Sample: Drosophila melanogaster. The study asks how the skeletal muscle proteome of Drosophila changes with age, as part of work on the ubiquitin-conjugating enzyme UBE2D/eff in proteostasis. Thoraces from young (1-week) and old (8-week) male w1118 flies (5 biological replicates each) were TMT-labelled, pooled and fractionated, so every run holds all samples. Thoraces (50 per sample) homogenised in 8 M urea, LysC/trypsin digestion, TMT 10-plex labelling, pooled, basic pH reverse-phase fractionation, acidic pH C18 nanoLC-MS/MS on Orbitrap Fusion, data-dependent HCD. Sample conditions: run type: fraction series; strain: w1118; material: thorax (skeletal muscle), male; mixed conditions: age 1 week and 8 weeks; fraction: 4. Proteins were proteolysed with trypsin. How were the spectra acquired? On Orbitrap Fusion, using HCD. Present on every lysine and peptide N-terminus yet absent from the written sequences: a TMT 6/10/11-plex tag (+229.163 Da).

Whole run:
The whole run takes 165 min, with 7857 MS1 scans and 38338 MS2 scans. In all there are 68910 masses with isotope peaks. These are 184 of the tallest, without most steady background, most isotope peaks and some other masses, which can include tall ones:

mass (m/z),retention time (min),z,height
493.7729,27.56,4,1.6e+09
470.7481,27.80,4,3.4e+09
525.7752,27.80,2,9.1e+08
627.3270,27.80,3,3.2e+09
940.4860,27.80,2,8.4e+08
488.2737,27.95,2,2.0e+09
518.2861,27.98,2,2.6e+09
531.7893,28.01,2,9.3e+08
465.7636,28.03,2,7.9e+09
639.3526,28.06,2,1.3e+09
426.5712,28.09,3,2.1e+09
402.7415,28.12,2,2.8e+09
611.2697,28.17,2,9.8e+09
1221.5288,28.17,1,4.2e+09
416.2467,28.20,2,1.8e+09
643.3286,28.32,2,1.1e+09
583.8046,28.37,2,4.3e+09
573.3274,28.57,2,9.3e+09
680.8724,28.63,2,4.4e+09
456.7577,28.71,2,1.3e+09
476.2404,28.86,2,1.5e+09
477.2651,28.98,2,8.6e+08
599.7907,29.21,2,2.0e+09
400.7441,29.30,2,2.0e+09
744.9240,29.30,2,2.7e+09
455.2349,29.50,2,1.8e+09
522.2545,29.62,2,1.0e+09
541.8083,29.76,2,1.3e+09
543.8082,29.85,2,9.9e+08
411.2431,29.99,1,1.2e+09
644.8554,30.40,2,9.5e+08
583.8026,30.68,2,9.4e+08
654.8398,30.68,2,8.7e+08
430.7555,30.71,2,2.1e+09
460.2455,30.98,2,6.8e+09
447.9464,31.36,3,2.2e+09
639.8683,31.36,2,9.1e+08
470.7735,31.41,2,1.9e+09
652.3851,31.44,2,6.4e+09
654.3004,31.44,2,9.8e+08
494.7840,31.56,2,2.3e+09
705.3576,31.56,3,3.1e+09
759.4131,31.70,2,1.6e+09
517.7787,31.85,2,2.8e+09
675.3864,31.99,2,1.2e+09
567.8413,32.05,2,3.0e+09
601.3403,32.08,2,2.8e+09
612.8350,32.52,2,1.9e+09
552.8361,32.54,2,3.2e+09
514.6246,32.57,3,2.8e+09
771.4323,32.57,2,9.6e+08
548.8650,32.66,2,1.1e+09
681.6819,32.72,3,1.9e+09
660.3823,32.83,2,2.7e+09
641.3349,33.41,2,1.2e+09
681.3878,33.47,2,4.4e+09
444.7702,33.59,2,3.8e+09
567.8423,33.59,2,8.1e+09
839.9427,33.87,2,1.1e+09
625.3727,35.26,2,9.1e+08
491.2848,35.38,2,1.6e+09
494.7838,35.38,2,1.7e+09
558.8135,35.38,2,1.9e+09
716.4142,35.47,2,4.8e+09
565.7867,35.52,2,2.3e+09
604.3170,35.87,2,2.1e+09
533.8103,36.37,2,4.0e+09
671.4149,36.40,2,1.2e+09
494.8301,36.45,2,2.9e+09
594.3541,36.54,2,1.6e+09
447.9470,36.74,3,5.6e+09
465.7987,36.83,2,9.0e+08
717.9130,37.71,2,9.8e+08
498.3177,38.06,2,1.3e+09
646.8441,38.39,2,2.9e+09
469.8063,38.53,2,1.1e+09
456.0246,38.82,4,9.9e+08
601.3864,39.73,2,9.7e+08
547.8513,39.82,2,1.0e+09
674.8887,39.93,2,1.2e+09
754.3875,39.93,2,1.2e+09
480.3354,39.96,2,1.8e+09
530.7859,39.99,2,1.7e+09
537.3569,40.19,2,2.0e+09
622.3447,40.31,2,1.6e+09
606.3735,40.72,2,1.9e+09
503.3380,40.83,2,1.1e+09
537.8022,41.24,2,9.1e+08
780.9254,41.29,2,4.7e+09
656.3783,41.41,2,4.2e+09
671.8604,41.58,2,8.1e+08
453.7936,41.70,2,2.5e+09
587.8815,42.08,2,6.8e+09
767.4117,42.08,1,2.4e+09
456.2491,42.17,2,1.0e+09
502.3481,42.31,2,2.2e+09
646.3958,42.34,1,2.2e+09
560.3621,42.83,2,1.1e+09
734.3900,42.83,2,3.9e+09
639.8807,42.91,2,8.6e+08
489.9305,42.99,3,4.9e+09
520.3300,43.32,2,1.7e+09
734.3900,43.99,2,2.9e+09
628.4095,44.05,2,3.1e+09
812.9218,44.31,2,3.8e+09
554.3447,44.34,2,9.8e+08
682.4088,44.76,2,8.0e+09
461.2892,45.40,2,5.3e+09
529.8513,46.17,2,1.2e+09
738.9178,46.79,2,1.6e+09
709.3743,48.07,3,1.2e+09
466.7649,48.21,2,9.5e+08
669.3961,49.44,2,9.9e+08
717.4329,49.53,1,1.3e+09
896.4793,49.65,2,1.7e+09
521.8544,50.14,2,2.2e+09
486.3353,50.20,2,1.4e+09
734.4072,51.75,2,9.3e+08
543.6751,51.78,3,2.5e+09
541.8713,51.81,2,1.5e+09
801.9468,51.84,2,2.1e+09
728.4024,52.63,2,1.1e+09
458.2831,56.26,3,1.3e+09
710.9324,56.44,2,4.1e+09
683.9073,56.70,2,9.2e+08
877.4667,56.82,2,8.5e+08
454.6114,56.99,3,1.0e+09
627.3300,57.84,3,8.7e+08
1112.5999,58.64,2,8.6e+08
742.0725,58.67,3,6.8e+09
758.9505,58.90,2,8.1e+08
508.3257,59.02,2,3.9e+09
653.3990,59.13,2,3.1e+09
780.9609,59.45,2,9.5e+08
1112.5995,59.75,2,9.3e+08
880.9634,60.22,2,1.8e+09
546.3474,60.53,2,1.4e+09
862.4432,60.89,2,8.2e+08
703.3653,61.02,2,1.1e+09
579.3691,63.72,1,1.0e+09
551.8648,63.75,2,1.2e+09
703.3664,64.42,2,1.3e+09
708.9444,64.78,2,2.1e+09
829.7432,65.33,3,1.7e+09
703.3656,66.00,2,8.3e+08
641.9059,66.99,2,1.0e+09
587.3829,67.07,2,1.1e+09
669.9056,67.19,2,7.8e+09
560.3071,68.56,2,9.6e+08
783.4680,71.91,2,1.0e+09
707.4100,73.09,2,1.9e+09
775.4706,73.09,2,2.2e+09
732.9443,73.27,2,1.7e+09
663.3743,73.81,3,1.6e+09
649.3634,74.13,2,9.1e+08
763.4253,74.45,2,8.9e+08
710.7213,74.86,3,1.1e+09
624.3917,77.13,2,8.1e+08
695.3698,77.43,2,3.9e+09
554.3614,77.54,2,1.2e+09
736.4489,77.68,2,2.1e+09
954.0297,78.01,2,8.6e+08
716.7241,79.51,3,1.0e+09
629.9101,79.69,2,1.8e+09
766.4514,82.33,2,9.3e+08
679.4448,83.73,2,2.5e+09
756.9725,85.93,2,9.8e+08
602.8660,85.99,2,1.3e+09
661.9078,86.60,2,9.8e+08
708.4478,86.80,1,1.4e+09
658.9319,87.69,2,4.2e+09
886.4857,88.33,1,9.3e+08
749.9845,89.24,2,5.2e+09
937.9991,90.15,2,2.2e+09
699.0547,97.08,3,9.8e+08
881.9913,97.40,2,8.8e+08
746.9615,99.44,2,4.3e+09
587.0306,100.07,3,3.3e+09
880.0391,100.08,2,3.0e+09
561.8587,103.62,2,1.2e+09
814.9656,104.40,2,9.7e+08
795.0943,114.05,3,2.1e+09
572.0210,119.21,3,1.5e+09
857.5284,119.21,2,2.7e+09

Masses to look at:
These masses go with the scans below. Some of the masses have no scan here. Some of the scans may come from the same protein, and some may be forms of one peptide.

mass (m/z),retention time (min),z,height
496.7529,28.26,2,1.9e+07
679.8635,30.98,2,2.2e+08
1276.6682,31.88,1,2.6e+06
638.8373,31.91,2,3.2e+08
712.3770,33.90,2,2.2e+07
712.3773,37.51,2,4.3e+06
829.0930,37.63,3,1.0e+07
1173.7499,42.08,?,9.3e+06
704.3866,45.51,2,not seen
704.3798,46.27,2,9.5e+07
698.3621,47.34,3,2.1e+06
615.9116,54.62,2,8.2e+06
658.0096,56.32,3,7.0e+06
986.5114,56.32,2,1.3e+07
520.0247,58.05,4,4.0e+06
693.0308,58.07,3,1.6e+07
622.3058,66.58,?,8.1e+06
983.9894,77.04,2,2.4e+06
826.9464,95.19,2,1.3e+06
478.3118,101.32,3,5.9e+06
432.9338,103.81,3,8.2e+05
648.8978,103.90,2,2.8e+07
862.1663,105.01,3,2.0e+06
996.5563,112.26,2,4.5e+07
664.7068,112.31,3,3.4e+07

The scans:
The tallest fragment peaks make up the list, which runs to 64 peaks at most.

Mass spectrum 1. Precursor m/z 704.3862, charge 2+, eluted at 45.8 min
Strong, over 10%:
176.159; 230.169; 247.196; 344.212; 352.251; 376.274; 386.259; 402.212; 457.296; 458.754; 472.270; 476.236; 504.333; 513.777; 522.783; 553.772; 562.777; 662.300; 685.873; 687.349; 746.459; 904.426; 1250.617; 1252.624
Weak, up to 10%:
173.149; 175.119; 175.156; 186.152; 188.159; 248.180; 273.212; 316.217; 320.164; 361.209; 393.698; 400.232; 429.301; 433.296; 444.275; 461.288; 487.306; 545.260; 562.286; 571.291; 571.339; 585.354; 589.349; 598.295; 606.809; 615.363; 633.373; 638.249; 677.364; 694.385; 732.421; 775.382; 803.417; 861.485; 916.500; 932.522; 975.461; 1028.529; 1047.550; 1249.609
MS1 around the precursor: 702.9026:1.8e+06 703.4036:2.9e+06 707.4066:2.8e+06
Call: MDADIEAGK - highly likely
Peak identities: 376.274 -> y1 +K | 433.296 -> y2 +G | 504.333 -> y3 +A | 633.373 -> y4 +E | 746.459 -> y5 +I | 861.485 -> y6 +D | 932.522 -> y7 +A | 1047.550 -> y8 +D | 361.209 -> b1 +M | 476.236 -> b2 +D | 662.300 -> b4 +AD | 775.382 -> b5 +I | 904.426 -> b6 +E | 975.461 -> b7 +A | 487.306 -> y3-NH3 | 615.363 -> y4-H2O | 230.169 -> intact tag

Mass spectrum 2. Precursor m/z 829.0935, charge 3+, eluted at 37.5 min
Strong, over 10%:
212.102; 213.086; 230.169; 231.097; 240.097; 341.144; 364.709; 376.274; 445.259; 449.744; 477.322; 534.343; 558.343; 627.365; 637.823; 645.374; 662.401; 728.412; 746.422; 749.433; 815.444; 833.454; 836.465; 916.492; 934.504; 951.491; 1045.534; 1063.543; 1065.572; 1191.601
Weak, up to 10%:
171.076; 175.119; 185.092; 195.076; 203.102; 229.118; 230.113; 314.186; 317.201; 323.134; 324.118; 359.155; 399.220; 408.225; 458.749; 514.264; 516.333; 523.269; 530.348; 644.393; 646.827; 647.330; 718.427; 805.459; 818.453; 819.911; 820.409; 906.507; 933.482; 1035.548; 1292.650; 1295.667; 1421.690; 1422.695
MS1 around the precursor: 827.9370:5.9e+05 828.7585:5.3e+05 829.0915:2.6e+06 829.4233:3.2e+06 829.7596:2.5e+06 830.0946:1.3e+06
Call: SQLSTSTEQTEIDSSQGTK - almost certain
Peak identities: 376.274 -> y1 +K | 477.322 -> y2 +T | 534.343 -> y3 +G | 662.401 -> y4 +Q | 749.433 -> y5 +S | 836.465 -> y6 +S | 951.491 -> y7 +D | 317.201 -> b1 +S | 445.259 -> b2 +Q | 558.343 -> b3 +L | 645.374 -> b4 +S | 746.422 -> b5 +T | 833.454 -> b6 +S | 934.504 -> b7 +T | 1063.543 -> b8 +E | 1191.601 -> b9 +Q | 1292.650 -> b10 +T | 1421.690 -> b11 +E | 516.333 -> y3-H2O | 644.393 -> y4-H2O | 818.453 -> y6-H2O | 933.482 -> y7-H2O | 627.365 -> b4-H2O | 728.412 -> b5-H2O | 815.444 -> b6-H2O | 916.492 -> b7-H2O | 1045.534 -> b8-H2O | 530.348 -> a3 | 718.427 -> a5 | 805.459 -> a6 | 906.507 -> a7 | 1035.548 -> a8 | 203.102 -> int(TE-CO) | 212.102 -> int(QT-H2O) | 213.086 -> int(TE-H2O) | 229.118 -> int(ID) | 230.113 -> int(QT) | 231.097 -> int(TE) | 341.144 -> int(TEQ-H2O) | 359.155 -> int(TEQ) | 230.169 -> intact tag | 1422.695 -> b11 13C

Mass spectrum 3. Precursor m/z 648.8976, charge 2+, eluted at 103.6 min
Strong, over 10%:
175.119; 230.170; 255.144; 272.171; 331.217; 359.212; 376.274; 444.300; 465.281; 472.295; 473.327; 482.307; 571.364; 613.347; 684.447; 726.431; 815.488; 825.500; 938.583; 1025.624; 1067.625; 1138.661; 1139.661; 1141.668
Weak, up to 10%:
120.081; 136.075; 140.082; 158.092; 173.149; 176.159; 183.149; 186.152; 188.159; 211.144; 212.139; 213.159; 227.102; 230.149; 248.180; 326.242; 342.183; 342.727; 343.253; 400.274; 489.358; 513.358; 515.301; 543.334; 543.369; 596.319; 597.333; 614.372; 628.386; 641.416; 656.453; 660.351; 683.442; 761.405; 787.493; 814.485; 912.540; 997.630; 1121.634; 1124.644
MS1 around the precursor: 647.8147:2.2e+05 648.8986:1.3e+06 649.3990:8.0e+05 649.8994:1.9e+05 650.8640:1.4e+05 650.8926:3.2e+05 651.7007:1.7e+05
Call: ELVLMPLPR - almost certain
Peak identities: 175.119 -> y1 +R | 272.171 -> y2 +P | 482.307 -> y4 +PL | 613.347 -> y5 +M | 726.431 -> y6 +L | 825.500 -> y7 +V | 938.583 -> y8 +L | 359.212 -> b1 +E | 472.295 -> b2 +L | 571.364 -> b3 +V | 684.447 -> b4 +L | 815.488 -> b5 +M | 912.540 -> b6 +P | 1025.624 -> b7 +L | 158.092 -> y1-NH3 | 255.144 -> y2-NH3 | 465.281 -> y4-NH3 | 596.319 -> y5-NH3 | 331.217 -> a1 | 444.300 -> a2 | 543.369 -> a3 | 656.453 -> a4 | 787.493 -> a5 | 997.630 -> a7 | 183.149 -> int(PL-CO) | 211.144 -> int(PL) | 213.159 -> int(LV) | 326.242 -> int(LVL) | 342.183 -> int(LMP) | 230.170 -> intact tag

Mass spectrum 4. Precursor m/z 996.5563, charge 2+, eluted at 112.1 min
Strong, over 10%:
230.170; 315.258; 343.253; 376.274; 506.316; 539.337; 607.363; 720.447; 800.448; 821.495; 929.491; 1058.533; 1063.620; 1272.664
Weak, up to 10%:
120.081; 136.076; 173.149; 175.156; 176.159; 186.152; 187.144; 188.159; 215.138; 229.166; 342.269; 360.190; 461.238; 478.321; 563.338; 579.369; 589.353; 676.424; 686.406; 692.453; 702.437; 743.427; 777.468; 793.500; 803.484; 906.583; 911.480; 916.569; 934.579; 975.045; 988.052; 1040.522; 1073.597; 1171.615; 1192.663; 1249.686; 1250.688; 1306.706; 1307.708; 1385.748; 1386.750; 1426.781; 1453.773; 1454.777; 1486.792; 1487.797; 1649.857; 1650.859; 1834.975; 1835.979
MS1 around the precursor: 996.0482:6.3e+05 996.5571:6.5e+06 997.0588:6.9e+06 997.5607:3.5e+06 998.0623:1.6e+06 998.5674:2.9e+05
Call: IYTLTLEEGGFYK - almost certain
Peak identities: 376.274 -> y1 +K | 539.337 -> y2 +Y | 686.406 -> y3 +F | 743.427 -> y4 +G | 800.448 -> y5 +G | 929.491 -> y6 +E | 1058.533 -> y7 +E | 1171.615 -> y8 +L | 1272.664 -> y9 +T | 1385.748 -> y10 +L | 1486.792 -> y11 +T | 1649.857 -> y12 +Y | 343.253 -> b1 +I | 506.316 -> b2 +Y | 607.363 -> b3 +T | 720.447 -> b4 +L | 821.495 -> b5 +T | 934.579 -> b6 +L | 1063.620 -> b7 +E | 1192.663 -> b8 +E | 1249.686 -> b9 +G | 1306.706 -> b10 +G | 1453.773 -> b11 +F | 911.480 -> y6-H2O | 1040.522 -> y7-H2O | 589.353 -> b3-H2O | 702.437 -> b4-H2O | 803.484 -> b5-H2O | 916.569 -> b6-H2O | 315.258 -> a1 | 478.321 -> a2 | 579.369 -> a3 | 692.453 -> a4 | 793.500 -> a5 | 906.583 -> a6 | 187.144 -> int(TL-CO) | 215.138 -> int(TL) | 120.081 -> immonium F | 136.076 -> immonium Y | 230.170 -> intact tag | 1250.688 -> b9 13C | 1307.708 -> b10 13C | 1386.750 -> y10 13C | 1454.777 -> b11 13C | 1487.797 -> y11 13C

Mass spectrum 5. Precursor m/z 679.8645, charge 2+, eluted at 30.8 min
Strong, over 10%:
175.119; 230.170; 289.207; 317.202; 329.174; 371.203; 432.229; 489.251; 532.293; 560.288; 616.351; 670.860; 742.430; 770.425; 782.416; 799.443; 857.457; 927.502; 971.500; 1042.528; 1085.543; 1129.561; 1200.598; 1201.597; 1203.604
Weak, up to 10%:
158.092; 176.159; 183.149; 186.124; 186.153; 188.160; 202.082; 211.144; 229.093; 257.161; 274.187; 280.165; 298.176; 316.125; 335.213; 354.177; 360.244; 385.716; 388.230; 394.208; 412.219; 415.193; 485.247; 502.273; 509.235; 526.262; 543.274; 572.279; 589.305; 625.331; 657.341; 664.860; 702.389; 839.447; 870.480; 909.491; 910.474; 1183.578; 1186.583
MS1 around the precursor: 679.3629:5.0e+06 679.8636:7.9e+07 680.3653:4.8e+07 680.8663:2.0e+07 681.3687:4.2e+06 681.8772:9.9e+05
Call: SDGAPLSNNVR - almost certain
Peak identities: 175.119 -> y1 +R | 274.187 -> y2 +V | 388.230 -> y3 +N | 502.273 -> y4 +N | 589.305 -> y5 +S | 702.389 -> y6 +L | 799.443 -> y7 +P | 870.480 -> y8 +A | 927.502 -> y9 +G | 1042.528 -> y10 +D | 317.202 -> b1 +S | 432.229 -> b2 +D | 489.251 -> b3 +G | 560.288 -> b4 +A | 657.341 -> b5 +P | 770.425 -> b6 +L | 857.457 -> b7 +S | 971.500 -> b8 +N | 1085.543 -> b9 +N | 158.092 -> y1-NH3 | 257.161 -> y2-NH3 | 371.203 -> y3-NH3 | 485.247 -> y4-NH3 | 572.279 -> y5-NH3 | 782.416 -> y7-NH3 | 909.491 -> y9-H2O | 910.474 -> y9-NH3 | 839.447 -> b7-H2O | 289.207 -> a1 | 532.293 -> a4 | 742.430 -> a6 | 670.860 -> precursor-H2O^2+ | 183.149 -> int(PL-CO) | 202.082 -> int(SN) | 211.144 -> int(PL) | 229.093 -> int(NN) | 280.165 -> int(PLS-H2O) | 298.176 -> int(PLS) | 316.125 -> int(SNN) | 412.219 -> int(PLSN) | 415.193 -> int(SNNV) | 526.262 -> int(PLSNN) | 625.331 -> int(PLSNNV) | 230.170 -> intact tag

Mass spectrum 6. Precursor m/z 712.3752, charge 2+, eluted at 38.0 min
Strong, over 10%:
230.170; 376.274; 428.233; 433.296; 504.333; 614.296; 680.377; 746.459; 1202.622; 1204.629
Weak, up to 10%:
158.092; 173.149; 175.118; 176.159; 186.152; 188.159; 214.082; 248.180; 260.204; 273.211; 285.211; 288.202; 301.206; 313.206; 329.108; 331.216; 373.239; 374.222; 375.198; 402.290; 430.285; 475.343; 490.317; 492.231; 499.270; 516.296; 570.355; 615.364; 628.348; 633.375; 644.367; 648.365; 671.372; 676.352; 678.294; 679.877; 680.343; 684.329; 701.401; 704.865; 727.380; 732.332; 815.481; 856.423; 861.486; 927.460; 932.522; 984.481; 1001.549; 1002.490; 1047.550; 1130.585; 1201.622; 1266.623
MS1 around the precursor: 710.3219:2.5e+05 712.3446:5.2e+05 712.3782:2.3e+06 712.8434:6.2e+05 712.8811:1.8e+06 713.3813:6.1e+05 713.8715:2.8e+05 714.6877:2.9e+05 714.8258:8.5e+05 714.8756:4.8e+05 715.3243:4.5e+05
Relative to scan 1, the neutral mass is about 15.98 Da heavier. Shared peaks include scan 1's y1, y2, y3, y4, y5, y6, y7 and y8. Moved by the same mass: that scan's b4 to 678.294.
Call: M[Oxidation]DADIEAGK - almost certain
Peak identities: 376.274 -> y1 +K | 433.296 -> y2 +G | 504.333 -> y3 +A | 633.375 -> y4 +E | 746.459 -> y5 +I | 861.486 -> y6 +D | 932.522 -> y7 +A | 1047.550 -> y8 +D | 492.231 -> b2 +M[Oxidation]D | 678.294 -> b4 +AD | 615.364 -> y4-H2O | 428.233 -> b2-CH4SO | 499.270 -> b3-CH4SO | 614.296 -> b4-CH4SO | 727.380 -> b5-CH4SO | 856.423 -> b6-CH4SO | 927.460 -> b7-CH4SO | 984.481 -> b8-CH4SO | 680.377 -> precursor-CH4SO^2+ | 230.170 -> intact tag

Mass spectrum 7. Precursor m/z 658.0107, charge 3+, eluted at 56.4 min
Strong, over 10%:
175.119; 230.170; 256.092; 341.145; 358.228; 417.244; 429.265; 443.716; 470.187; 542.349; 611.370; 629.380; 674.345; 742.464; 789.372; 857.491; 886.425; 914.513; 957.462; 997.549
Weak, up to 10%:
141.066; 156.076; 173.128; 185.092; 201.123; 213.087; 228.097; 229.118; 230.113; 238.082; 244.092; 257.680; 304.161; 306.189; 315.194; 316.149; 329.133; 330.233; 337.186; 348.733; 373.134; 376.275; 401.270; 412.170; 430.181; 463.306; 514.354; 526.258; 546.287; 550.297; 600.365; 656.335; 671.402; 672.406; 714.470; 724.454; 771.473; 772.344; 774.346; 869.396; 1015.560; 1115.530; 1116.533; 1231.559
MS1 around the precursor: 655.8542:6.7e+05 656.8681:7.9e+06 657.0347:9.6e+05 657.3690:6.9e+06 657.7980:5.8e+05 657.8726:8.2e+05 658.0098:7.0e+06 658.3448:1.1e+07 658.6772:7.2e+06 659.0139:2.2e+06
Call: QAISLDGTAPDQELER - almost certain
Peak identities: 175.119 -> y1 +R | 304.161 -> y2 +E | 417.244 -> y3 +L | 546.287 -> y4 +E | 674.345 -> y5 +Q | 789.372 -> y6 +D | 886.425 -> y7 +P | 443.716 -> y7^2+ | 957.462 -> y8 +A | 1115.530 -> y10 +GT | 358.228 -> b1 +Q | 429.265 -> b2 +A | 542.349 -> b3 +I | 629.380 -> b4 +S | 742.464 -> b5 +L | 857.491 -> b6 +D | 914.513 -> b7 +G | 1015.560 -> b8 +T | 656.335 -> y5-H2O | 772.344 -> y6-NH3 | 869.396 -> y7-NH3 | 611.370 -> b4-H2O | 724.454 -> b5-H2O | 997.549 -> b8-H2O | 330.233 -> a1 | 401.270 -> a2 | 514.354 -> a3 | 714.470 -> a5 | 173.128 -> int(IS-CO) | 185.092 -> int(PD-CO) | 201.123 -> int(IS) | 213.087 -> int(PD) | 229.118 -> int(LD) | 230.113 -> int(GTA) | 244.092 -> int(DQ) | 316.149 -> int(SLD) | 341.145 -> int(PDQ) | 373.134 -> int(DQE) | 470.187 -> int(PDQE) | 230.170 -> intact tag | 1116.533 -> y10 13C

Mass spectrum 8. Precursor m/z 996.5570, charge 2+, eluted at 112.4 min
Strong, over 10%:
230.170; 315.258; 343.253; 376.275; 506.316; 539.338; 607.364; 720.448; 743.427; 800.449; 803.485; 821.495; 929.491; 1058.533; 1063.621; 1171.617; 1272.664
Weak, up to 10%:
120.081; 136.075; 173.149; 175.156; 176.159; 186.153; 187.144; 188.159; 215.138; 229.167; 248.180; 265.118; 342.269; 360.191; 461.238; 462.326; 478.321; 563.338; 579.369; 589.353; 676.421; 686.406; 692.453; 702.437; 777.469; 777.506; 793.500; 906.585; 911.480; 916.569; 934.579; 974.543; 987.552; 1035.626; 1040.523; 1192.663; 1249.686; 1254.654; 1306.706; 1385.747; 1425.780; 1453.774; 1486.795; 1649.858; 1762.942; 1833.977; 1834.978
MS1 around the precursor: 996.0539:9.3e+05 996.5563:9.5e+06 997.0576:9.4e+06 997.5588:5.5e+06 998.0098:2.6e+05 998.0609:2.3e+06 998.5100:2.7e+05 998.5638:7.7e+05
The same precursor as scan 4 and at about the same time. Shared peaks include scan 4's y5, y6, y7, y8, y9, y10, y11 and y12.
Call: IYTLTLEEGGFYK - almost certain
Peak identities: 376.275 -> y1 +K | 539.338 -> y2 +Y | 686.406 -> y3 +F | 743.427 -> y4 +G | 800.449 -> y5 +G | 929.491 -> y6 +E | 1058.533 -> y7 +E | 1171.617 -> y8 +L | 1272.664 -> y9 +T | 1385.747 -> y10 +L | 1486.795 -> y11 +T | 1649.858 -> y12 +Y | 343.253 -> b1 +I | 506.316 -> b2 +Y | 607.364 -> b3 +T | 720.448 -> b4 +L | 821.495 -> b5 +T | 934.579 -> b6 +L | 1063.621 -> b7 +E | 1192.663 -> b8 +E | 1249.686 -> b9 +G | 1306.706 -> b10 +G | 1453.774 -> b11 +F | 911.480 -> y6-H2O | 1040.523 -> y7-H2O | 1254.654 -> y9-H2O | 589.353 -> b3-H2O | 702.437 -> b4-H2O | 803.485 -> b5-H2O | 916.569 -> b6-H2O | 315.258 -> a1 | 478.321 -> a2 | 579.369 -> a3 | 692.453 -> a4 | 793.500 -> a5 | 906.585 -> a6 | 1035.626 -> a7 | 1425.780 -> a11 | 987.552 -> precursor-H2O^2+ | 187.144 -> int(TL-CO) | 215.138 -> int(TL) | 265.118 -> int(YT) | 120.081 -> immonium F | 136.075 -> immonium Y | 230.170 -> intact tag

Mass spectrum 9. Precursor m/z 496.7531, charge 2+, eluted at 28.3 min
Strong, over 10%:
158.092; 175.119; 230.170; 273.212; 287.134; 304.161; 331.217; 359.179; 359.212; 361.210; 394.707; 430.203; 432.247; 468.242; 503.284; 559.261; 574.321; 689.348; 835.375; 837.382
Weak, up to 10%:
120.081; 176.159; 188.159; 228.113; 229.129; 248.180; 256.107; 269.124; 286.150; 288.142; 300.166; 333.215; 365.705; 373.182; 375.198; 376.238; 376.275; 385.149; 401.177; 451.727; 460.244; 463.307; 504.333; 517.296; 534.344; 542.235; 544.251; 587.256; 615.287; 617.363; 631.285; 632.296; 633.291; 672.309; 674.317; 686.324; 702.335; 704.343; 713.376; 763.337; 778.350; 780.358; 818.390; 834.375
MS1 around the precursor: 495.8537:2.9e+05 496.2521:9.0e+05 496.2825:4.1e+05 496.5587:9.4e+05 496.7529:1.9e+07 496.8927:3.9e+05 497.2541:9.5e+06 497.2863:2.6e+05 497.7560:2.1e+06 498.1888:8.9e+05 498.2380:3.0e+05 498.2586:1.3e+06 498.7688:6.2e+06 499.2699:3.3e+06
Call: MAAADER - almost certain
Peak identities: 175.119 -> y1 +R | 304.161 -> y2 +E | 632.296 -> y6 | 361.210 -> b1 +M | 432.247 -> b2 +A | 503.284 -> b3 +A | 574.321 -> b4 +A | 689.348 -> b5 +D | 818.390 -> b6 +E | 158.092 -> y1-NH3 | 286.150 -> y2-H2O | 287.134 -> y2-NH3 | 401.177 -> y3-H2O | 333.215 -> a1 | 230.170 -> intact tag

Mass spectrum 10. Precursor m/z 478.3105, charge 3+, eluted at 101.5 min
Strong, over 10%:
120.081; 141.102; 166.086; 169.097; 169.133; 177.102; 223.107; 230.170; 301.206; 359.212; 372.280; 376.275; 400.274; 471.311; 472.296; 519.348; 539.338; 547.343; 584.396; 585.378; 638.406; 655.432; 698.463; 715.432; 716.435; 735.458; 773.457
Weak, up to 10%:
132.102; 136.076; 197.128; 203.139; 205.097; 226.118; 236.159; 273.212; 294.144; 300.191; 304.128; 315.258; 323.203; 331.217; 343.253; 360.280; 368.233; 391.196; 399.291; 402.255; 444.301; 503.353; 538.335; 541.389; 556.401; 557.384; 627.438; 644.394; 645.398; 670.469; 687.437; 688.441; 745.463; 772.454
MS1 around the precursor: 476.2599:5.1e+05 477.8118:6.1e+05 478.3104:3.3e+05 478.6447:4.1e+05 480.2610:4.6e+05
Call: EILIPVYK - almost certain
Peak identities: 376.275 -> y1 +K | 539.338 -> y2 +Y | 638.406 -> y3 +V | 735.458 -> y4 +P | 368.233 -> y4^2+ | 359.212 -> b1 +E | 472.296 -> b2 +I | 585.378 -> b3 +L | 698.463 -> b4 +I | 331.217 -> a1 | 444.301 -> a2 | 557.384 -> a3 | 670.469 -> a4 | 136.076 -> immonium Y | 230.170 -> intact tag

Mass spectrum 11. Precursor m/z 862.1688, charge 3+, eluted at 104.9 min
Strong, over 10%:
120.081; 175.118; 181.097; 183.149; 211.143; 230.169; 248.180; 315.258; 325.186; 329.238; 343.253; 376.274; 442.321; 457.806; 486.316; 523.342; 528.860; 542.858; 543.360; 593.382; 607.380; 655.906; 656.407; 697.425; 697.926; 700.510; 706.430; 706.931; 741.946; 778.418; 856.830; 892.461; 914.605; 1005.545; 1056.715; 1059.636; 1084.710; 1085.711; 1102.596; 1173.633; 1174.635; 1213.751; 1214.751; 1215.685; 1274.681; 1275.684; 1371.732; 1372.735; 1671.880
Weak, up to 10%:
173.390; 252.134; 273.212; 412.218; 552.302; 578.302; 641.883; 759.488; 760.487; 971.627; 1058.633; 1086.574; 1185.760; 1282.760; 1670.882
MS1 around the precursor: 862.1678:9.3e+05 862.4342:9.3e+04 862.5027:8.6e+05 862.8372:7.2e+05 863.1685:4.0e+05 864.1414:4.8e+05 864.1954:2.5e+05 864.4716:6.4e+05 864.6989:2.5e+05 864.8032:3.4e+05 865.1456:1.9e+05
Call: IKVDGLEPTAPLNSLQQFR - almost certain
Peak identities: 175.118 -> y1 +R | 578.302 -> y4 +QQF | 778.418 -> y6 +SL | 892.461 -> y7 +N | 1005.545 -> y8 +L | 1102.596 -> y9 +P | 1173.633 -> y10 +A | 1274.681 -> y11 +T | 1371.732 -> y12 +P | 1670.882 -> y15 +GLE | 343.253 -> b1 +I | 700.510 -> b2 +K | 914.605 -> b4 +VD | 457.806 -> b4^2+ | 971.627 -> b5 +G | 486.316 -> b5^2+ | 1084.710 -> b6 +L | 542.858 -> b6^2+ | 1213.751 -> b7 +E | 607.380 -> b7^2+ | 655.906 -> b8^2+ +P | 706.430 -> b9^2+ +T | 741.946 -> b10^2+ +A | 697.425 -> b9-H2O^2+ | 315.258 -> a1 | 1056.715 -> a6 | 1185.760 -> a7 | 183.149 -> int(PL-CO) | 211.143 -> int(PL) | 325.186 -> int(PLN) | 412.218 -> int(PLNS) | 120.081 -> immonium F | 230.169 -> intact tag | 543.360 -> b6^2+ 13C | 656.407 -> b8^2+ 13C | 697.926 -> b9-H2O^2+ 13C | 706.931 -> b9^2+ 13C | 1085.711 -> b6 13C | 1174.635 -> y10 13C | 1214.751 -> b7 13C | 1372.735 -> y12 13C | 1671.880 -> y15 13C

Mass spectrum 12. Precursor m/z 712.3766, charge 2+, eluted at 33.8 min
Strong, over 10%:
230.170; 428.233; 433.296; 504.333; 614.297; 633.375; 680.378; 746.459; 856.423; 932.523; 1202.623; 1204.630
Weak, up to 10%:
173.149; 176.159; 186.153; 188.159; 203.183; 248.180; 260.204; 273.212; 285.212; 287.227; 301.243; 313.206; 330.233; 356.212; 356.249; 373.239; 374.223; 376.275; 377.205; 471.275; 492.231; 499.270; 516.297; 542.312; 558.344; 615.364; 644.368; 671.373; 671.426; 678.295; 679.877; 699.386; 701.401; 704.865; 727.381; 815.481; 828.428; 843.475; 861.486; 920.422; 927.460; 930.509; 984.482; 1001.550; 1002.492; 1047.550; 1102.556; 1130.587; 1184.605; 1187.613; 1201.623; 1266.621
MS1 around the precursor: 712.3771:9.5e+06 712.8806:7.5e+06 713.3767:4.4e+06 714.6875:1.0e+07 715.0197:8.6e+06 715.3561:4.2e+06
Same precursor as scan 6, but 4 min earlier. Shared peaks include scan 6's y1, y2, y3, y4, y5, y6, y7 and y8.
Call: M[Oxidation]DADIEAGK - almost certain
Peak identities: 376.275 -> y1 +K | 433.296 -> y2 +G | 504.333 -> y3 +A | 633.375 -> y4 +E | 746.459 -> y5 +I | 861.486 -> y6 +D | 932.523 -> y7 +A | 1047.550 -> y8 +D | 377.205 -> b1 +M[Oxidation] | 492.231 -> b2 +D | 678.295 -> b4 +AD | 920.422 -> b6 +IE | 615.364 -> y4-H2O | 843.475 -> y6-H2O | 428.233 -> b2-CH4SO | 499.270 -> b3-CH4SO | 614.297 -> b4-CH4SO | 727.381 -> b5-CH4SO | 856.423 -> b6-CH4SO | 927.460 -> b7-CH4SO | 984.482 -> b8-CH4SO | 680.378 -> precursor-CH4SO^2+ | 230.170 -> intact tag

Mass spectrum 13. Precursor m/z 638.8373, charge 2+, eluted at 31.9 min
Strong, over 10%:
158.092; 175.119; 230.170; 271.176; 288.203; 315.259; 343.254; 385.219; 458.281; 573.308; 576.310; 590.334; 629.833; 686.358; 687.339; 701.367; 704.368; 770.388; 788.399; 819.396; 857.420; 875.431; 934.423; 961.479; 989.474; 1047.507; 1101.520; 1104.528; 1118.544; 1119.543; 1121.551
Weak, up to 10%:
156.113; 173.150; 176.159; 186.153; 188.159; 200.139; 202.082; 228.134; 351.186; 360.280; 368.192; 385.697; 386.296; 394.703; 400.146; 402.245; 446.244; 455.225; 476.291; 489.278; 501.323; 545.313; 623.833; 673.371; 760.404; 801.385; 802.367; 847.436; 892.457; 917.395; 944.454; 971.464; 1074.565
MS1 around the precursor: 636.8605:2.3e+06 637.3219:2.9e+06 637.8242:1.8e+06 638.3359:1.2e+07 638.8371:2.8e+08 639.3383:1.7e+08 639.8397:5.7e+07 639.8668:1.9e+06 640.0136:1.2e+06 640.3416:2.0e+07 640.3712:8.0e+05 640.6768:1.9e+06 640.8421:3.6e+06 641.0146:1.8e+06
Call: LDDQSSNLR - almost certain
Peak identities: 175.119 -> y1 +R | 288.203 -> y2 +L | 402.245 -> y3 +N | 489.278 -> y4 +S | 576.310 -> y5 +S | 704.368 -> y6 +Q | 819.396 -> y7 +D | 934.423 -> y8 +D | 343.254 -> b1 +L | 458.281 -> b2 +D | 573.308 -> b3 +D | 701.367 -> b4 +Q | 788.399 -> b5 +S | 875.431 -> b6 +S | 989.474 -> b7 +N | 158.092 -> y1-NH3 | 271.176 -> y2-NH3 | 385.219 -> y3-NH3 | 686.358 -> y6-H2O | 687.339 -> y6-NH3 | 801.385 -> y7-H2O | 802.367 -> y7-NH3 | 917.395 -> y8-NH3 | 770.388 -> b5-H2O | 857.420 -> b6-H2O | 971.464 -> b7-H2O | 315.259 -> a1 | 545.313 -> a3 | 673.371 -> a4 | 760.404 -> a5 | 847.436 -> a6 | 961.479 -> a7 | 629.833 -> precursor-H2O^2+ | 200.139 -> int(NL-CO) | 202.082 -> int(SN) | 228.134 -> int(NL) | 230.170 -> intact tag

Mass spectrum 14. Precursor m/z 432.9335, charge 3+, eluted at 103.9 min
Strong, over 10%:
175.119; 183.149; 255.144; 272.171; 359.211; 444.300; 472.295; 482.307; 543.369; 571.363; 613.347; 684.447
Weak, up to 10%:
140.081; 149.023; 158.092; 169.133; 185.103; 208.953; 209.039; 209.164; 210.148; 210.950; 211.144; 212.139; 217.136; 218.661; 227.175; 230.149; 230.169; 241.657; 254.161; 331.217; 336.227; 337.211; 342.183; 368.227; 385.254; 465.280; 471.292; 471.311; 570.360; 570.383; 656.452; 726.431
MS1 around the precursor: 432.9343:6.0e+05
Same neutral mass as scan 3, at another charge and at about the same time. The peaks in common include that scan's b2, b3, b4, y1, y2, y4, y5 and y6.
Call: ELVLMPLPR - almost certain
Peak identities: 175.119 -> y1 +R | 272.171 -> y2 +P | 385.254 -> y3 +L | 482.307 -> y4 +P | 241.657 -> y4^2+ | 613.347 -> y5 +M | 726.431 -> y6 +L | 359.211 -> b1 +E | 472.295 -> b2 +L | 571.363 -> b3 +V | 684.447 -> b4 +L | 158.092 -> y1-NH3 | 254.161 -> y2-H2O | 255.144 -> y2-NH3 | 368.227 -> y3-NH3 | 465.280 -> y4-NH3 | 331.217 -> a1 | 444.300 -> a2 | 543.369 -> a3 | 656.452 -> a4 | 183.149 -> int(PL-CO) | 211.144 -> int(PL) | 342.183 -> int(LMP) | 230.169 -> intact tag

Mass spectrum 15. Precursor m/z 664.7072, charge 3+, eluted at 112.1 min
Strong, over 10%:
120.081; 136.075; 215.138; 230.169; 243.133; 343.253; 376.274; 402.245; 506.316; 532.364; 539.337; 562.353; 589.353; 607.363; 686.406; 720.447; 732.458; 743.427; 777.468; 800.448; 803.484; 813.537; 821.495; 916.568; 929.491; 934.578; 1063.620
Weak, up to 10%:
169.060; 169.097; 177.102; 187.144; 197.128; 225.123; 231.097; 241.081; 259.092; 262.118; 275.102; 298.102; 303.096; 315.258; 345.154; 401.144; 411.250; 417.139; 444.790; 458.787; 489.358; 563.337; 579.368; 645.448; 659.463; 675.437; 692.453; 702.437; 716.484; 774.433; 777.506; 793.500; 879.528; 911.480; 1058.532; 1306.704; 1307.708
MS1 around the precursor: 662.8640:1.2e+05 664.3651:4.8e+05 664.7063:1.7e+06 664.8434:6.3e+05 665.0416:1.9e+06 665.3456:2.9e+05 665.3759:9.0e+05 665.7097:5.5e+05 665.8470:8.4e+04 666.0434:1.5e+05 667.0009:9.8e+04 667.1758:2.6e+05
Same neutral mass as scan 8, at another charge and at about the same time. Recurring here: scan 8's b10, y1, y2, y3, y4, y5, y6 and y7.
Call: IYTLTLEEGGFYK - almost certain
Peak identities: 376.274 -> y1 +K | 539.337 -> y2 +Y | 686.406 -> y3 +F | 743.427 -> y4 +G | 800.448 -> y5 +G | 929.491 -> y6 +E | 1058.532 -> y7 +E | 343.253 -> b1 +I | 506.316 -> b2 +Y | 607.363 -> b3 +T | 720.447 -> b4 +L | 821.495 -> b5 +T | 934.578 -> b6 +L | 1063.620 -> b7 +E | 1306.704 -> b10 +EGG | 911.480 -> y6-H2O | 589.353 -> b3-H2O | 702.437 -> b4-H2O | 803.484 -> b5-H2O | 916.568 -> b6-H2O | 315.258 -> a1 | 579.368 -> a3 | 692.453 -> a4 | 793.500 -> a5 | 187.144 -> int(TL-CO) | 197.128 -> int(TL-H2O) | 215.138 -> int(TL) | 225.123 -> int(LE-H2O) | 231.097 -> int(EE-CO) | 241.081 -> int(EE-H2O) | 243.133 -> int(LE) | 259.092 -> int(EE) | 262.118 -> int(GGF) | 120.081 -> immonium F | 136.075 -> immonium Y | 230.169 -> intact tag | 1307.708 -> b10 13C

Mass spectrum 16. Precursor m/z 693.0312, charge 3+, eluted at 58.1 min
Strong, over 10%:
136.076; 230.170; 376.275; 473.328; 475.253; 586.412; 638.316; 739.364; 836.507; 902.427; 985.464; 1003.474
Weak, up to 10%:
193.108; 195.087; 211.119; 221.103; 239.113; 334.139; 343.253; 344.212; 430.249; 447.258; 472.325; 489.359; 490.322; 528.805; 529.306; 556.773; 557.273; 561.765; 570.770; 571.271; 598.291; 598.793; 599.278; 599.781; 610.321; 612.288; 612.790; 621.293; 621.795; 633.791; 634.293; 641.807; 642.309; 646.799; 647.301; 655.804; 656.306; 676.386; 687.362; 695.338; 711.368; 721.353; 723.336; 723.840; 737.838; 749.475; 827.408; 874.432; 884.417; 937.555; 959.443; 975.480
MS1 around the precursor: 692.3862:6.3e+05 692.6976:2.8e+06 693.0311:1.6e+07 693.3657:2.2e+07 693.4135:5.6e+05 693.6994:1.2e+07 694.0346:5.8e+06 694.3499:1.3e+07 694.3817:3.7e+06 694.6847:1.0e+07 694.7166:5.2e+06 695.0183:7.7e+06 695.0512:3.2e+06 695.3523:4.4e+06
Call: NMYTYTHTSYLPK - almost certain
Peak identities: 376.275 -> y1 +K | 473.328 -> y2 +P | 586.412 -> y3 +L | 749.475 -> y4 +Y | 836.507 -> y5 +S | 937.555 -> y6 +T | 344.212 -> b1 +N | 475.253 -> b2 +M | 638.316 -> b3 +Y | 739.364 -> b4 +T | 902.427 -> b5 +Y | 1003.474 -> b6 +T | 570.770 -> b7^2+ +H | 621.293 -> b8^2+ +T | 528.805 -> y7-H2O^2+ | 721.353 -> b4-H2O | 884.417 -> b5-H2O | 985.464 -> b6-H2O | 561.765 -> b7-H2O^2+ | 612.288 -> b8-H2O^2+ | 655.804 -> b9-H2O^2+ | 447.258 -> a2 | 610.321 -> a3 | 711.368 -> a4 | 874.432 -> a5 | 975.480 -> a6 | 687.362 -> precursor-NH3^3+ | 211.119 -> int(TH-CO) | 221.103 -> int(TH-H2O) | 239.113 -> int(TH) | 136.076 -> immonium Y | 230.170 -> intact tag | 529.306 -> y7-H2O^2+ 13C | 571.271 -> b7^2+ 13C | 612.790 -> b8-H2O^2+ 13C | 621.795 -> b8^2+ 13C | 656.306 -> b9-H2O^2+ 13C

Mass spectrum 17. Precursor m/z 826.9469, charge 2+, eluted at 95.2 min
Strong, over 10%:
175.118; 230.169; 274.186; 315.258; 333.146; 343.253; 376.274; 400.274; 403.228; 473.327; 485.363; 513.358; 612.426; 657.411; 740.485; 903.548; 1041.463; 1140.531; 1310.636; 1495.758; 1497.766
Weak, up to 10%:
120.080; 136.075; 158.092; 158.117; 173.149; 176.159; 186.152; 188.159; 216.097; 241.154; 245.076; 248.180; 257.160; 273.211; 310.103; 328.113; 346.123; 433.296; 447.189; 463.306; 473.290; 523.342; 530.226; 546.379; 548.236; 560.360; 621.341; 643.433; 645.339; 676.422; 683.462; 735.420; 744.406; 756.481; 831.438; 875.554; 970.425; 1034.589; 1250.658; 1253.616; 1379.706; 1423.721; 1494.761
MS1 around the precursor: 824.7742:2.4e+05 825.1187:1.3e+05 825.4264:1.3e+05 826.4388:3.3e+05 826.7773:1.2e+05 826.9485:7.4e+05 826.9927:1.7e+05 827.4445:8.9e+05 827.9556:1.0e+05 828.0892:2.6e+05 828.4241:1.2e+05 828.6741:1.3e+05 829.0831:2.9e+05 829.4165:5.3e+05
Call: IGIVAGYMTDEVR - almost certain
Peak identities: 175.118 -> y1 +R | 274.186 -> y2 +V | 403.228 -> y3 +E | 970.425 -> y8 | 1041.463 -> y9 +A | 1140.531 -> y10 +V | 1253.616 -> y11 +I | 1310.636 -> y12 +G | 343.253 -> b1 +I | 400.274 -> b2 +G | 513.358 -> b3 +I | 612.426 -> b4 +V | 683.462 -> b5 +A | 740.485 -> b6 +G | 903.548 -> b7 +Y | 1034.589 -> b8 +M | 1250.658 -> b10 +TD | 1379.706 -> b11 +E | 158.092 -> y1-NH3 | 257.160 -> y2-NH3 | 315.258 -> a1 | 485.363 -> a3 | 875.554 -> a7 | 245.076 -> int(DE) | 328.113 -> int(TDE-H2O) | 346.123 -> int(TDE) | 136.075 -> immonium Y | 230.169 -> intact tag

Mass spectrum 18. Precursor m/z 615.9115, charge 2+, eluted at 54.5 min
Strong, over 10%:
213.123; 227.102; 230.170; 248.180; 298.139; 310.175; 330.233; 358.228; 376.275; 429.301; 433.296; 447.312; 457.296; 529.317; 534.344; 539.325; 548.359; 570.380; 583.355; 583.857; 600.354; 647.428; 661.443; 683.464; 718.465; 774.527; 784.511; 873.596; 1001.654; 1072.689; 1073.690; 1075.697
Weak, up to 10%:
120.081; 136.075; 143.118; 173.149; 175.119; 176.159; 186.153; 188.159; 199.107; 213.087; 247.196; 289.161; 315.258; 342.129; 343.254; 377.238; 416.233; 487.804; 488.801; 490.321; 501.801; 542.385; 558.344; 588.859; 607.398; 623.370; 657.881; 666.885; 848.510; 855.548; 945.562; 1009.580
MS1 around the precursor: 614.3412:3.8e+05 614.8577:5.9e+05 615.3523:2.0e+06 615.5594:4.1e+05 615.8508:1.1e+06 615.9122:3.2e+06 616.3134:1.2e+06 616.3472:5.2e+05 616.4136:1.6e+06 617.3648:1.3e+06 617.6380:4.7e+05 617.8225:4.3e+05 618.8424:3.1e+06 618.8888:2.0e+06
Call: QVIITAK - almost certain
Peak identities: 376.275 -> y1 +K | 447.312 -> y2 +A | 548.359 -> y3 +T | 661.443 -> y4 +I | 774.527 -> y5 +I | 873.596 -> y6 +V | 358.228 -> b1 +Q | 457.296 -> b2 +V | 570.380 -> b3 +I | 683.464 -> b4 +I | 784.511 -> b5 +T | 855.548 -> b6 +A | 330.233 -> a1 | 429.301 -> a2 | 542.385 -> a3 | 607.398 -> precursor-NH3^2+ | 230.170 -> intact tag

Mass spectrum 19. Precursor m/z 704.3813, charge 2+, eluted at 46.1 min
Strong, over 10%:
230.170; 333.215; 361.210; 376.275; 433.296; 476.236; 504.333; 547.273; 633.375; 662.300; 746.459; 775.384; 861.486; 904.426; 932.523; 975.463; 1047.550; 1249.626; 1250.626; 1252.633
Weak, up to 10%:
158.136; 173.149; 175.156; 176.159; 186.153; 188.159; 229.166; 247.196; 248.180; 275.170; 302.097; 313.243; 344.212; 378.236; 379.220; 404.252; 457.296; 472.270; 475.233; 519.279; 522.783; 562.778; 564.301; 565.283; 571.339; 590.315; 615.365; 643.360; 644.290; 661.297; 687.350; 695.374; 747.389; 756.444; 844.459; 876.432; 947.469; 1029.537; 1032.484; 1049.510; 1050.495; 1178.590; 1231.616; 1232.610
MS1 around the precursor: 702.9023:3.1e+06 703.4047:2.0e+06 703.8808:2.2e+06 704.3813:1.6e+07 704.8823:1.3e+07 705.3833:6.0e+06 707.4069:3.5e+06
Same precursor as scan 1 and at about the same time. The peaks in common include scan 1's y1, y2, y3, y4, y5, y6, y7 and y8.
Call: MDADIEAGK - almost certain
Peak identities: 376.275 -> y1 +K | 433.296 -> y2 +G | 504.333 -> y3 +A | 633.375 -> y4 +E | 746.459 -> y5 +I | 861.486 -> y6 +D | 932.523 -> y7 +A | 1047.550 -> y8 +D | 361.210 -> b1 +M | 476.236 -> b2 +D | 547.273 -> b3 +A | 662.300 -> b4 +D | 775.384 -> b5 +I | 904.426 -> b6 +E | 975.463 -> b7 +A | 1032.484 -> b8 +G | 615.365 -> y4-H2O | 844.459 -> y6-NH3 | 1029.537 -> y8-H2O | 644.290 -> b4-H2O | 333.215 -> a1 | 519.279 -> a3 | 747.389 -> a5 | 876.432 -> a6 | 947.469 -> a7 | 695.374 -> precursor-H2O^2+ | 302.097 -> int(DAD) | 230.170 -> intact tag

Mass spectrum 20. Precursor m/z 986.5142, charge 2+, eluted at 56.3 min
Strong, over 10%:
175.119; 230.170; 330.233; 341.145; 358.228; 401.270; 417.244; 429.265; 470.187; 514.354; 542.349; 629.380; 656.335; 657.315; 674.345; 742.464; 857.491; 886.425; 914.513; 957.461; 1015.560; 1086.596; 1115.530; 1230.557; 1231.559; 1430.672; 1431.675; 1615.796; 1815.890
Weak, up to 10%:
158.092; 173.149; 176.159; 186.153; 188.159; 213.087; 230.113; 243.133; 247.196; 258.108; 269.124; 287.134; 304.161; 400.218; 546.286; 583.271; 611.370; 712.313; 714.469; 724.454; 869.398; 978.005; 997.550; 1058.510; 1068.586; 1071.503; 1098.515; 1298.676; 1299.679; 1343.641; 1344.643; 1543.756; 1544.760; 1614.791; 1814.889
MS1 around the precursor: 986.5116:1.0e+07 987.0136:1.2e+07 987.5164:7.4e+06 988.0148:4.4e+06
The same neutral mass as scan 7, at another charge and at about the same time. Recurring here: that scan's y1, y2, y3, y4, y5, y7, y8 and y10.
Call: QAISLDGTAPDQELER - almost certain
Peak identities: 175.119 -> y1 +R | 304.161 -> y2 +E | 417.244 -> y3 +L | 546.286 -> y4 +E | 674.345 -> y5 +Q | 886.425 -> y7 +PD | 957.461 -> y8 +A | 1058.510 -> y9 +T | 1115.530 -> y10 +G | 1230.557 -> y11 +D | 1343.641 -> y12 +L | 1430.672 -> y13 +S | 1543.756 -> y14 +I | 1614.791 -> y15 +A | 358.228 -> b1 +Q | 429.265 -> b2 +A | 542.349 -> b3 +I | 629.380 -> b4 +S | 742.464 -> b5 +L | 857.491 -> b6 +D | 914.513 -> b7 +G | 1015.560 -> b8 +T | 1086.596 -> b9 +A | 1298.676 -> b11 +PD | 158.092 -> y1-NH3 | 287.134 -> y2-NH3 | 400.218 -> y3-NH3 | 656.335 -> y5-H2O | 657.315 -> y5-NH3 | 869.398 -> y7-NH3 | 611.370 -> b4-H2O | 724.454 -> b5-H2O | 997.550 -> b8-H2O | 1068.586 -> b9-H2O | 330.233 -> a1 | 401.270 -> a2 | 514.354 -> a3 | 714.469 -> a5 | 978.005 -> precursor-NH3^2+ | 213.087 -> int(PD) | 230.113 -> int(GTA) | 243.133 -> int(EL) | 258.108 -> int(QE) | 341.145 -> int(PDQ) | 470.187 -> int(PDQE) | 583.271 -> int(PDQEL) | 712.313 -> int(PDQELE) | 230.170 -> intact tag | 1231.559 -> y11 13C | 1299.679 -> b11 13C | 1344.643 -> y12 13C | 1431.675 -> y13 13C | 1544.760 -> y14 13C | 1615.796 -> y15 13C

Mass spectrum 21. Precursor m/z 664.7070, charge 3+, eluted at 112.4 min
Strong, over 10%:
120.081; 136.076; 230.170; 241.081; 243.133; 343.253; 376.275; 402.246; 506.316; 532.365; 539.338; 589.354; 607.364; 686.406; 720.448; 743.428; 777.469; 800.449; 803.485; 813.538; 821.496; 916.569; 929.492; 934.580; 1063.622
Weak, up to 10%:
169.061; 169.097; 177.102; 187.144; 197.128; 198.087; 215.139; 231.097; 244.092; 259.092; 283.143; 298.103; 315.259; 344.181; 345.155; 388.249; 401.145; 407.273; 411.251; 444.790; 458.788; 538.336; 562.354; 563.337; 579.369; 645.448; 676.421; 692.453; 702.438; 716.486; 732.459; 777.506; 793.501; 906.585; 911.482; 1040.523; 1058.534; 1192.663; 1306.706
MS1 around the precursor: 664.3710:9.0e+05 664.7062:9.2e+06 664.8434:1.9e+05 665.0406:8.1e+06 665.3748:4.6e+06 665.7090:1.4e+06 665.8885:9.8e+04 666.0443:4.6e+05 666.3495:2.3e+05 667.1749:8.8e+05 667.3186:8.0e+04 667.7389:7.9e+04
The same neutral mass as scan 8, at another charge and at about the same time. Recurring here: scan 8's b10, y1, y2, y3, y4, y5, y6 and y7.
Call: IYTLTLEEGGFYK - almost certain
Peak identities: 376.275 -> y1 +K | 539.338 -> y2 +Y | 686.406 -> y3 +F | 743.428 -> y4 +G | 800.449 -> y5 +G | 929.492 -> y6 +E | 1058.534 -> y7 +E | 343.253 -> b1 +I | 506.316 -> b2 +Y | 607.364 -> b3 +T | 720.448 -> b4 +L | 821.496 -> b5 +T | 934.580 -> b6 +L | 1063.622 -> b7 +E | 1192.663 -> b8 +E | 1306.706 -> b10 +GG | 911.482 -> y6-H2O | 1040.523 -> y7-H2O | 589.354 -> b3-H2O | 702.438 -> b4-H2O | 803.485 -> b5-H2O | 916.569 -> b6-H2O | 315.259 -> a1 | 579.369 -> a3 | 692.453 -> a4 | 793.501 -> a5 | 906.585 -> a6 | 187.144 -> int(TL-CO) | 197.128 -> int(TL-H2O) | 215.139 -> int(TL) | 231.097 -> int(EE-CO) | 241.081 -> int(EE-H2O) | 243.133 -> int(LE) | 244.092 -> int(EGG) | 259.092 -> int(EE) | 344.181 -> int(TLE) | 120.081 -> immonium F | 136.076 -> immonium Y | 230.170 -> intact tag

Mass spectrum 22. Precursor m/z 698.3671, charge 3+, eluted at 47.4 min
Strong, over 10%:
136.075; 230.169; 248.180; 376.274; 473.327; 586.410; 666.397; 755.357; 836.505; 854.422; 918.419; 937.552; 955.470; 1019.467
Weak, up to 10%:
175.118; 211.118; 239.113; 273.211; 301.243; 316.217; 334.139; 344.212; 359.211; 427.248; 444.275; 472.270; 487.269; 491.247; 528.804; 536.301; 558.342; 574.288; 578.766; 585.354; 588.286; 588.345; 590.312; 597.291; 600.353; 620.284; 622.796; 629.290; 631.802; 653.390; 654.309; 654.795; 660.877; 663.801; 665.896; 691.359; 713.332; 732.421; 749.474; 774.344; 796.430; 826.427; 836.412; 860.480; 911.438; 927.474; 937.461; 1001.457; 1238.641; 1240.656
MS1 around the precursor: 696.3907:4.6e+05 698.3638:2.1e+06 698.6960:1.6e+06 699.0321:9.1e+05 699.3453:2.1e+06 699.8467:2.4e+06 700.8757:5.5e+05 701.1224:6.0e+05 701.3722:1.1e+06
Compared with scan 16, this peptide measures about 16.01 Da heavier. Shared peaks include that scan's b1, y1, y2, y3, y4, y5 and y6. Shifted by that mass, divided by the ion's charge: scan 16's b3 to 654.309, b4 to 755.357, b5 to 918.419, b6 to 1019.467, b7^2+ to 578.766.
Call: NM[Oxidation]YTYTHTSYLPK - highly likely
Peak identities: 376.274 -> y1 +K | 473.327 -> y2 +P | 586.410 -> y3 +L | 749.474 -> y4 +Y | 836.505 -> y5 +S | 937.552 -> y6 +T | 344.212 -> b1 +N | 491.247 -> b2 +M[Oxidation] | 654.309 -> b3 +Y | 755.357 -> b4 +T | 918.419 -> b5 +Y | 1019.467 -> b6 +T | 578.766 -> b7^2+ +H | 629.290 -> b8^2+ +T | 528.804 -> y7-H2O^2+ | 427.248 -> b2-CH4SO | 590.312 -> b3-CH4SO | 691.359 -> b4-CH4SO | 854.422 -> b5-CH4SO | 955.470 -> b6-CH4SO | 1001.457 -> b6-H2O | 620.284 -> b8-H2O^2+ | 663.801 -> b9-H2O^2+ | 316.217 -> a1 | 211.118 -> int(TH-CO) | 239.113 -> int(TH) | 136.075 -> immonium Y | 230.169 -> intact tag

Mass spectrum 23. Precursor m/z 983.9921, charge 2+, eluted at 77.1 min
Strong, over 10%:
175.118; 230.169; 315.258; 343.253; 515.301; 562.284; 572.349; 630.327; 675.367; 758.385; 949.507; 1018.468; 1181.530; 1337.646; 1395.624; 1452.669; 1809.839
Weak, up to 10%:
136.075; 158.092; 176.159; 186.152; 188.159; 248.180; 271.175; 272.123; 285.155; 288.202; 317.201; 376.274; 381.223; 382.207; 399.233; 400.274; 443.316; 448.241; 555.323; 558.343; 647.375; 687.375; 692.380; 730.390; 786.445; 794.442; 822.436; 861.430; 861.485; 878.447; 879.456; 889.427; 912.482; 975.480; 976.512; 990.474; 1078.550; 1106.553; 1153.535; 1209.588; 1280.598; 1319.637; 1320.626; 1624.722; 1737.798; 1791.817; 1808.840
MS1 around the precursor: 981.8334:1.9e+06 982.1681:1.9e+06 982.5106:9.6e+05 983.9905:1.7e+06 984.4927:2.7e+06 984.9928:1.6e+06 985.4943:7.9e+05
Call: LGDDQMEYVDGVQLR - almost certain
Peak identities: 175.118 -> y1 +R | 288.202 -> y2 +L | 572.349 -> y5 +GVQ | 687.375 -> y6 +D | 786.445 -> y7 +V | 949.507 -> y8 +Y | 1078.550 -> y9 +E | 1209.588 -> y10 +M | 1337.646 -> y11 +Q | 1624.722 -> y14 +GDD | 343.253 -> b1 +L | 400.274 -> b2 +G | 515.301 -> b3 +D | 630.327 -> b4 +D | 758.385 -> b5 +Q | 889.427 -> b6 +M | 1018.468 -> b7 +E | 1181.530 -> b8 +Y | 1280.598 -> b9 +V | 1395.624 -> b10 +D | 158.092 -> y1-NH3 | 271.175 -> y2-NH3 | 399.233 -> y3-NH3 | 555.323 -> y5-NH3 | 1319.637 -> y11-H2O | 1320.626 -> y11-NH3 | 315.258 -> a1 | 730.390 -> a5 | 861.430 -> a6 | 990.474 -> a7 | 1153.535 -> a8 | 975.480 -> precursor-NH3^2+ | 272.123 -> int(VDG) | 285.155 -> int(GVQ) | 136.075 -> immonium Y | 230.169 -> intact tag

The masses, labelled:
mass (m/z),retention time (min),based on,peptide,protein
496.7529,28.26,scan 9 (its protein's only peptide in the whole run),MAAADER,"Uncharacterized protein, isoform F (A0A6H2EFV6) (rests on one peptide)"
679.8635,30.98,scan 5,SDGAPLSNNVR,trol
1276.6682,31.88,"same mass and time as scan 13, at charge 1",LDDQSSNLR,trol
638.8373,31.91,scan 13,LDDQSSNLR,trol
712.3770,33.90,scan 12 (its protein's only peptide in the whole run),M[Oxidation]DADIEAGK,metro (rests on one peptide)
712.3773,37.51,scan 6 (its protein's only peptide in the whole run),M[Oxidation]DADIEAGK,metro (rests on one peptide)
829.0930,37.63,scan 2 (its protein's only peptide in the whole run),SQLSTSTEQTEIDSSQGTK,"Uncharacterized protein, isoform B (Q9VXX6) (rests on one peptide)"
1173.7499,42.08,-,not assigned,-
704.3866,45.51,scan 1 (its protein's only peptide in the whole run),MDADIEAGK,metro (rests on one peptide)
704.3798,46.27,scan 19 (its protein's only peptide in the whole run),MDADIEAGK,metro (rests on one peptide)
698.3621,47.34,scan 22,NM[Oxidation]YTYTHTSYLPK,trol
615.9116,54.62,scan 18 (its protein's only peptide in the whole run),QVIITAK,crp (rests on one peptide)
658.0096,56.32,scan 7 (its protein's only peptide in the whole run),QAISLDGTAPDQELER,Tom70 (rests on one peptide)
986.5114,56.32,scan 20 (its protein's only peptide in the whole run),QAISLDGTAPDQELER,Tom70 (rests on one peptide)
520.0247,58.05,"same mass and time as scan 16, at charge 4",NMYTYTHTSYLPK,trol
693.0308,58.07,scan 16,NMYTYTHTSYLPK,trol
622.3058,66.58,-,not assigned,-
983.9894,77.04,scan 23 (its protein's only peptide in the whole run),LGDDQMEYVDGVQLR,sas (rests on one peptide)
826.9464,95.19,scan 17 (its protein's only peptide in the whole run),IGIVAGYMTDEVR,gce (rests on one peptide)
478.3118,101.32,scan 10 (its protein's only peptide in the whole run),EILIPVYK,ATP-citrate synthase (Q6AWP8) (rests on one peptide)
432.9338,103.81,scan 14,ELVLMPLPR,trol
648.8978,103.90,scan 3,ELVLMPLPR,trol
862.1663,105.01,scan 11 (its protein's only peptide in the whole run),IKVDGLEPTAPLNSLQQFR,cher (rests on one peptide)
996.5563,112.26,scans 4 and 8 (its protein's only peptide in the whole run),IYTLTLEEGGFYK,Cyt-b5-r (rests on one peptide)
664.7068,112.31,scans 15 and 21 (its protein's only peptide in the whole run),IYTLTLEEGGFYK,Cyt-b5-r (rests on one peptide)

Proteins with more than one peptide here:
- Scans 3, 5, 13, 14, 16 and 22: 4 peptides of Terribly reduced optic lobes, isoform BD (trol, A0ACD4DAU3). These scans cover residues 2452-2464, 3365-3373, 3612-3620 and 3644-3654 of its 4489 residues.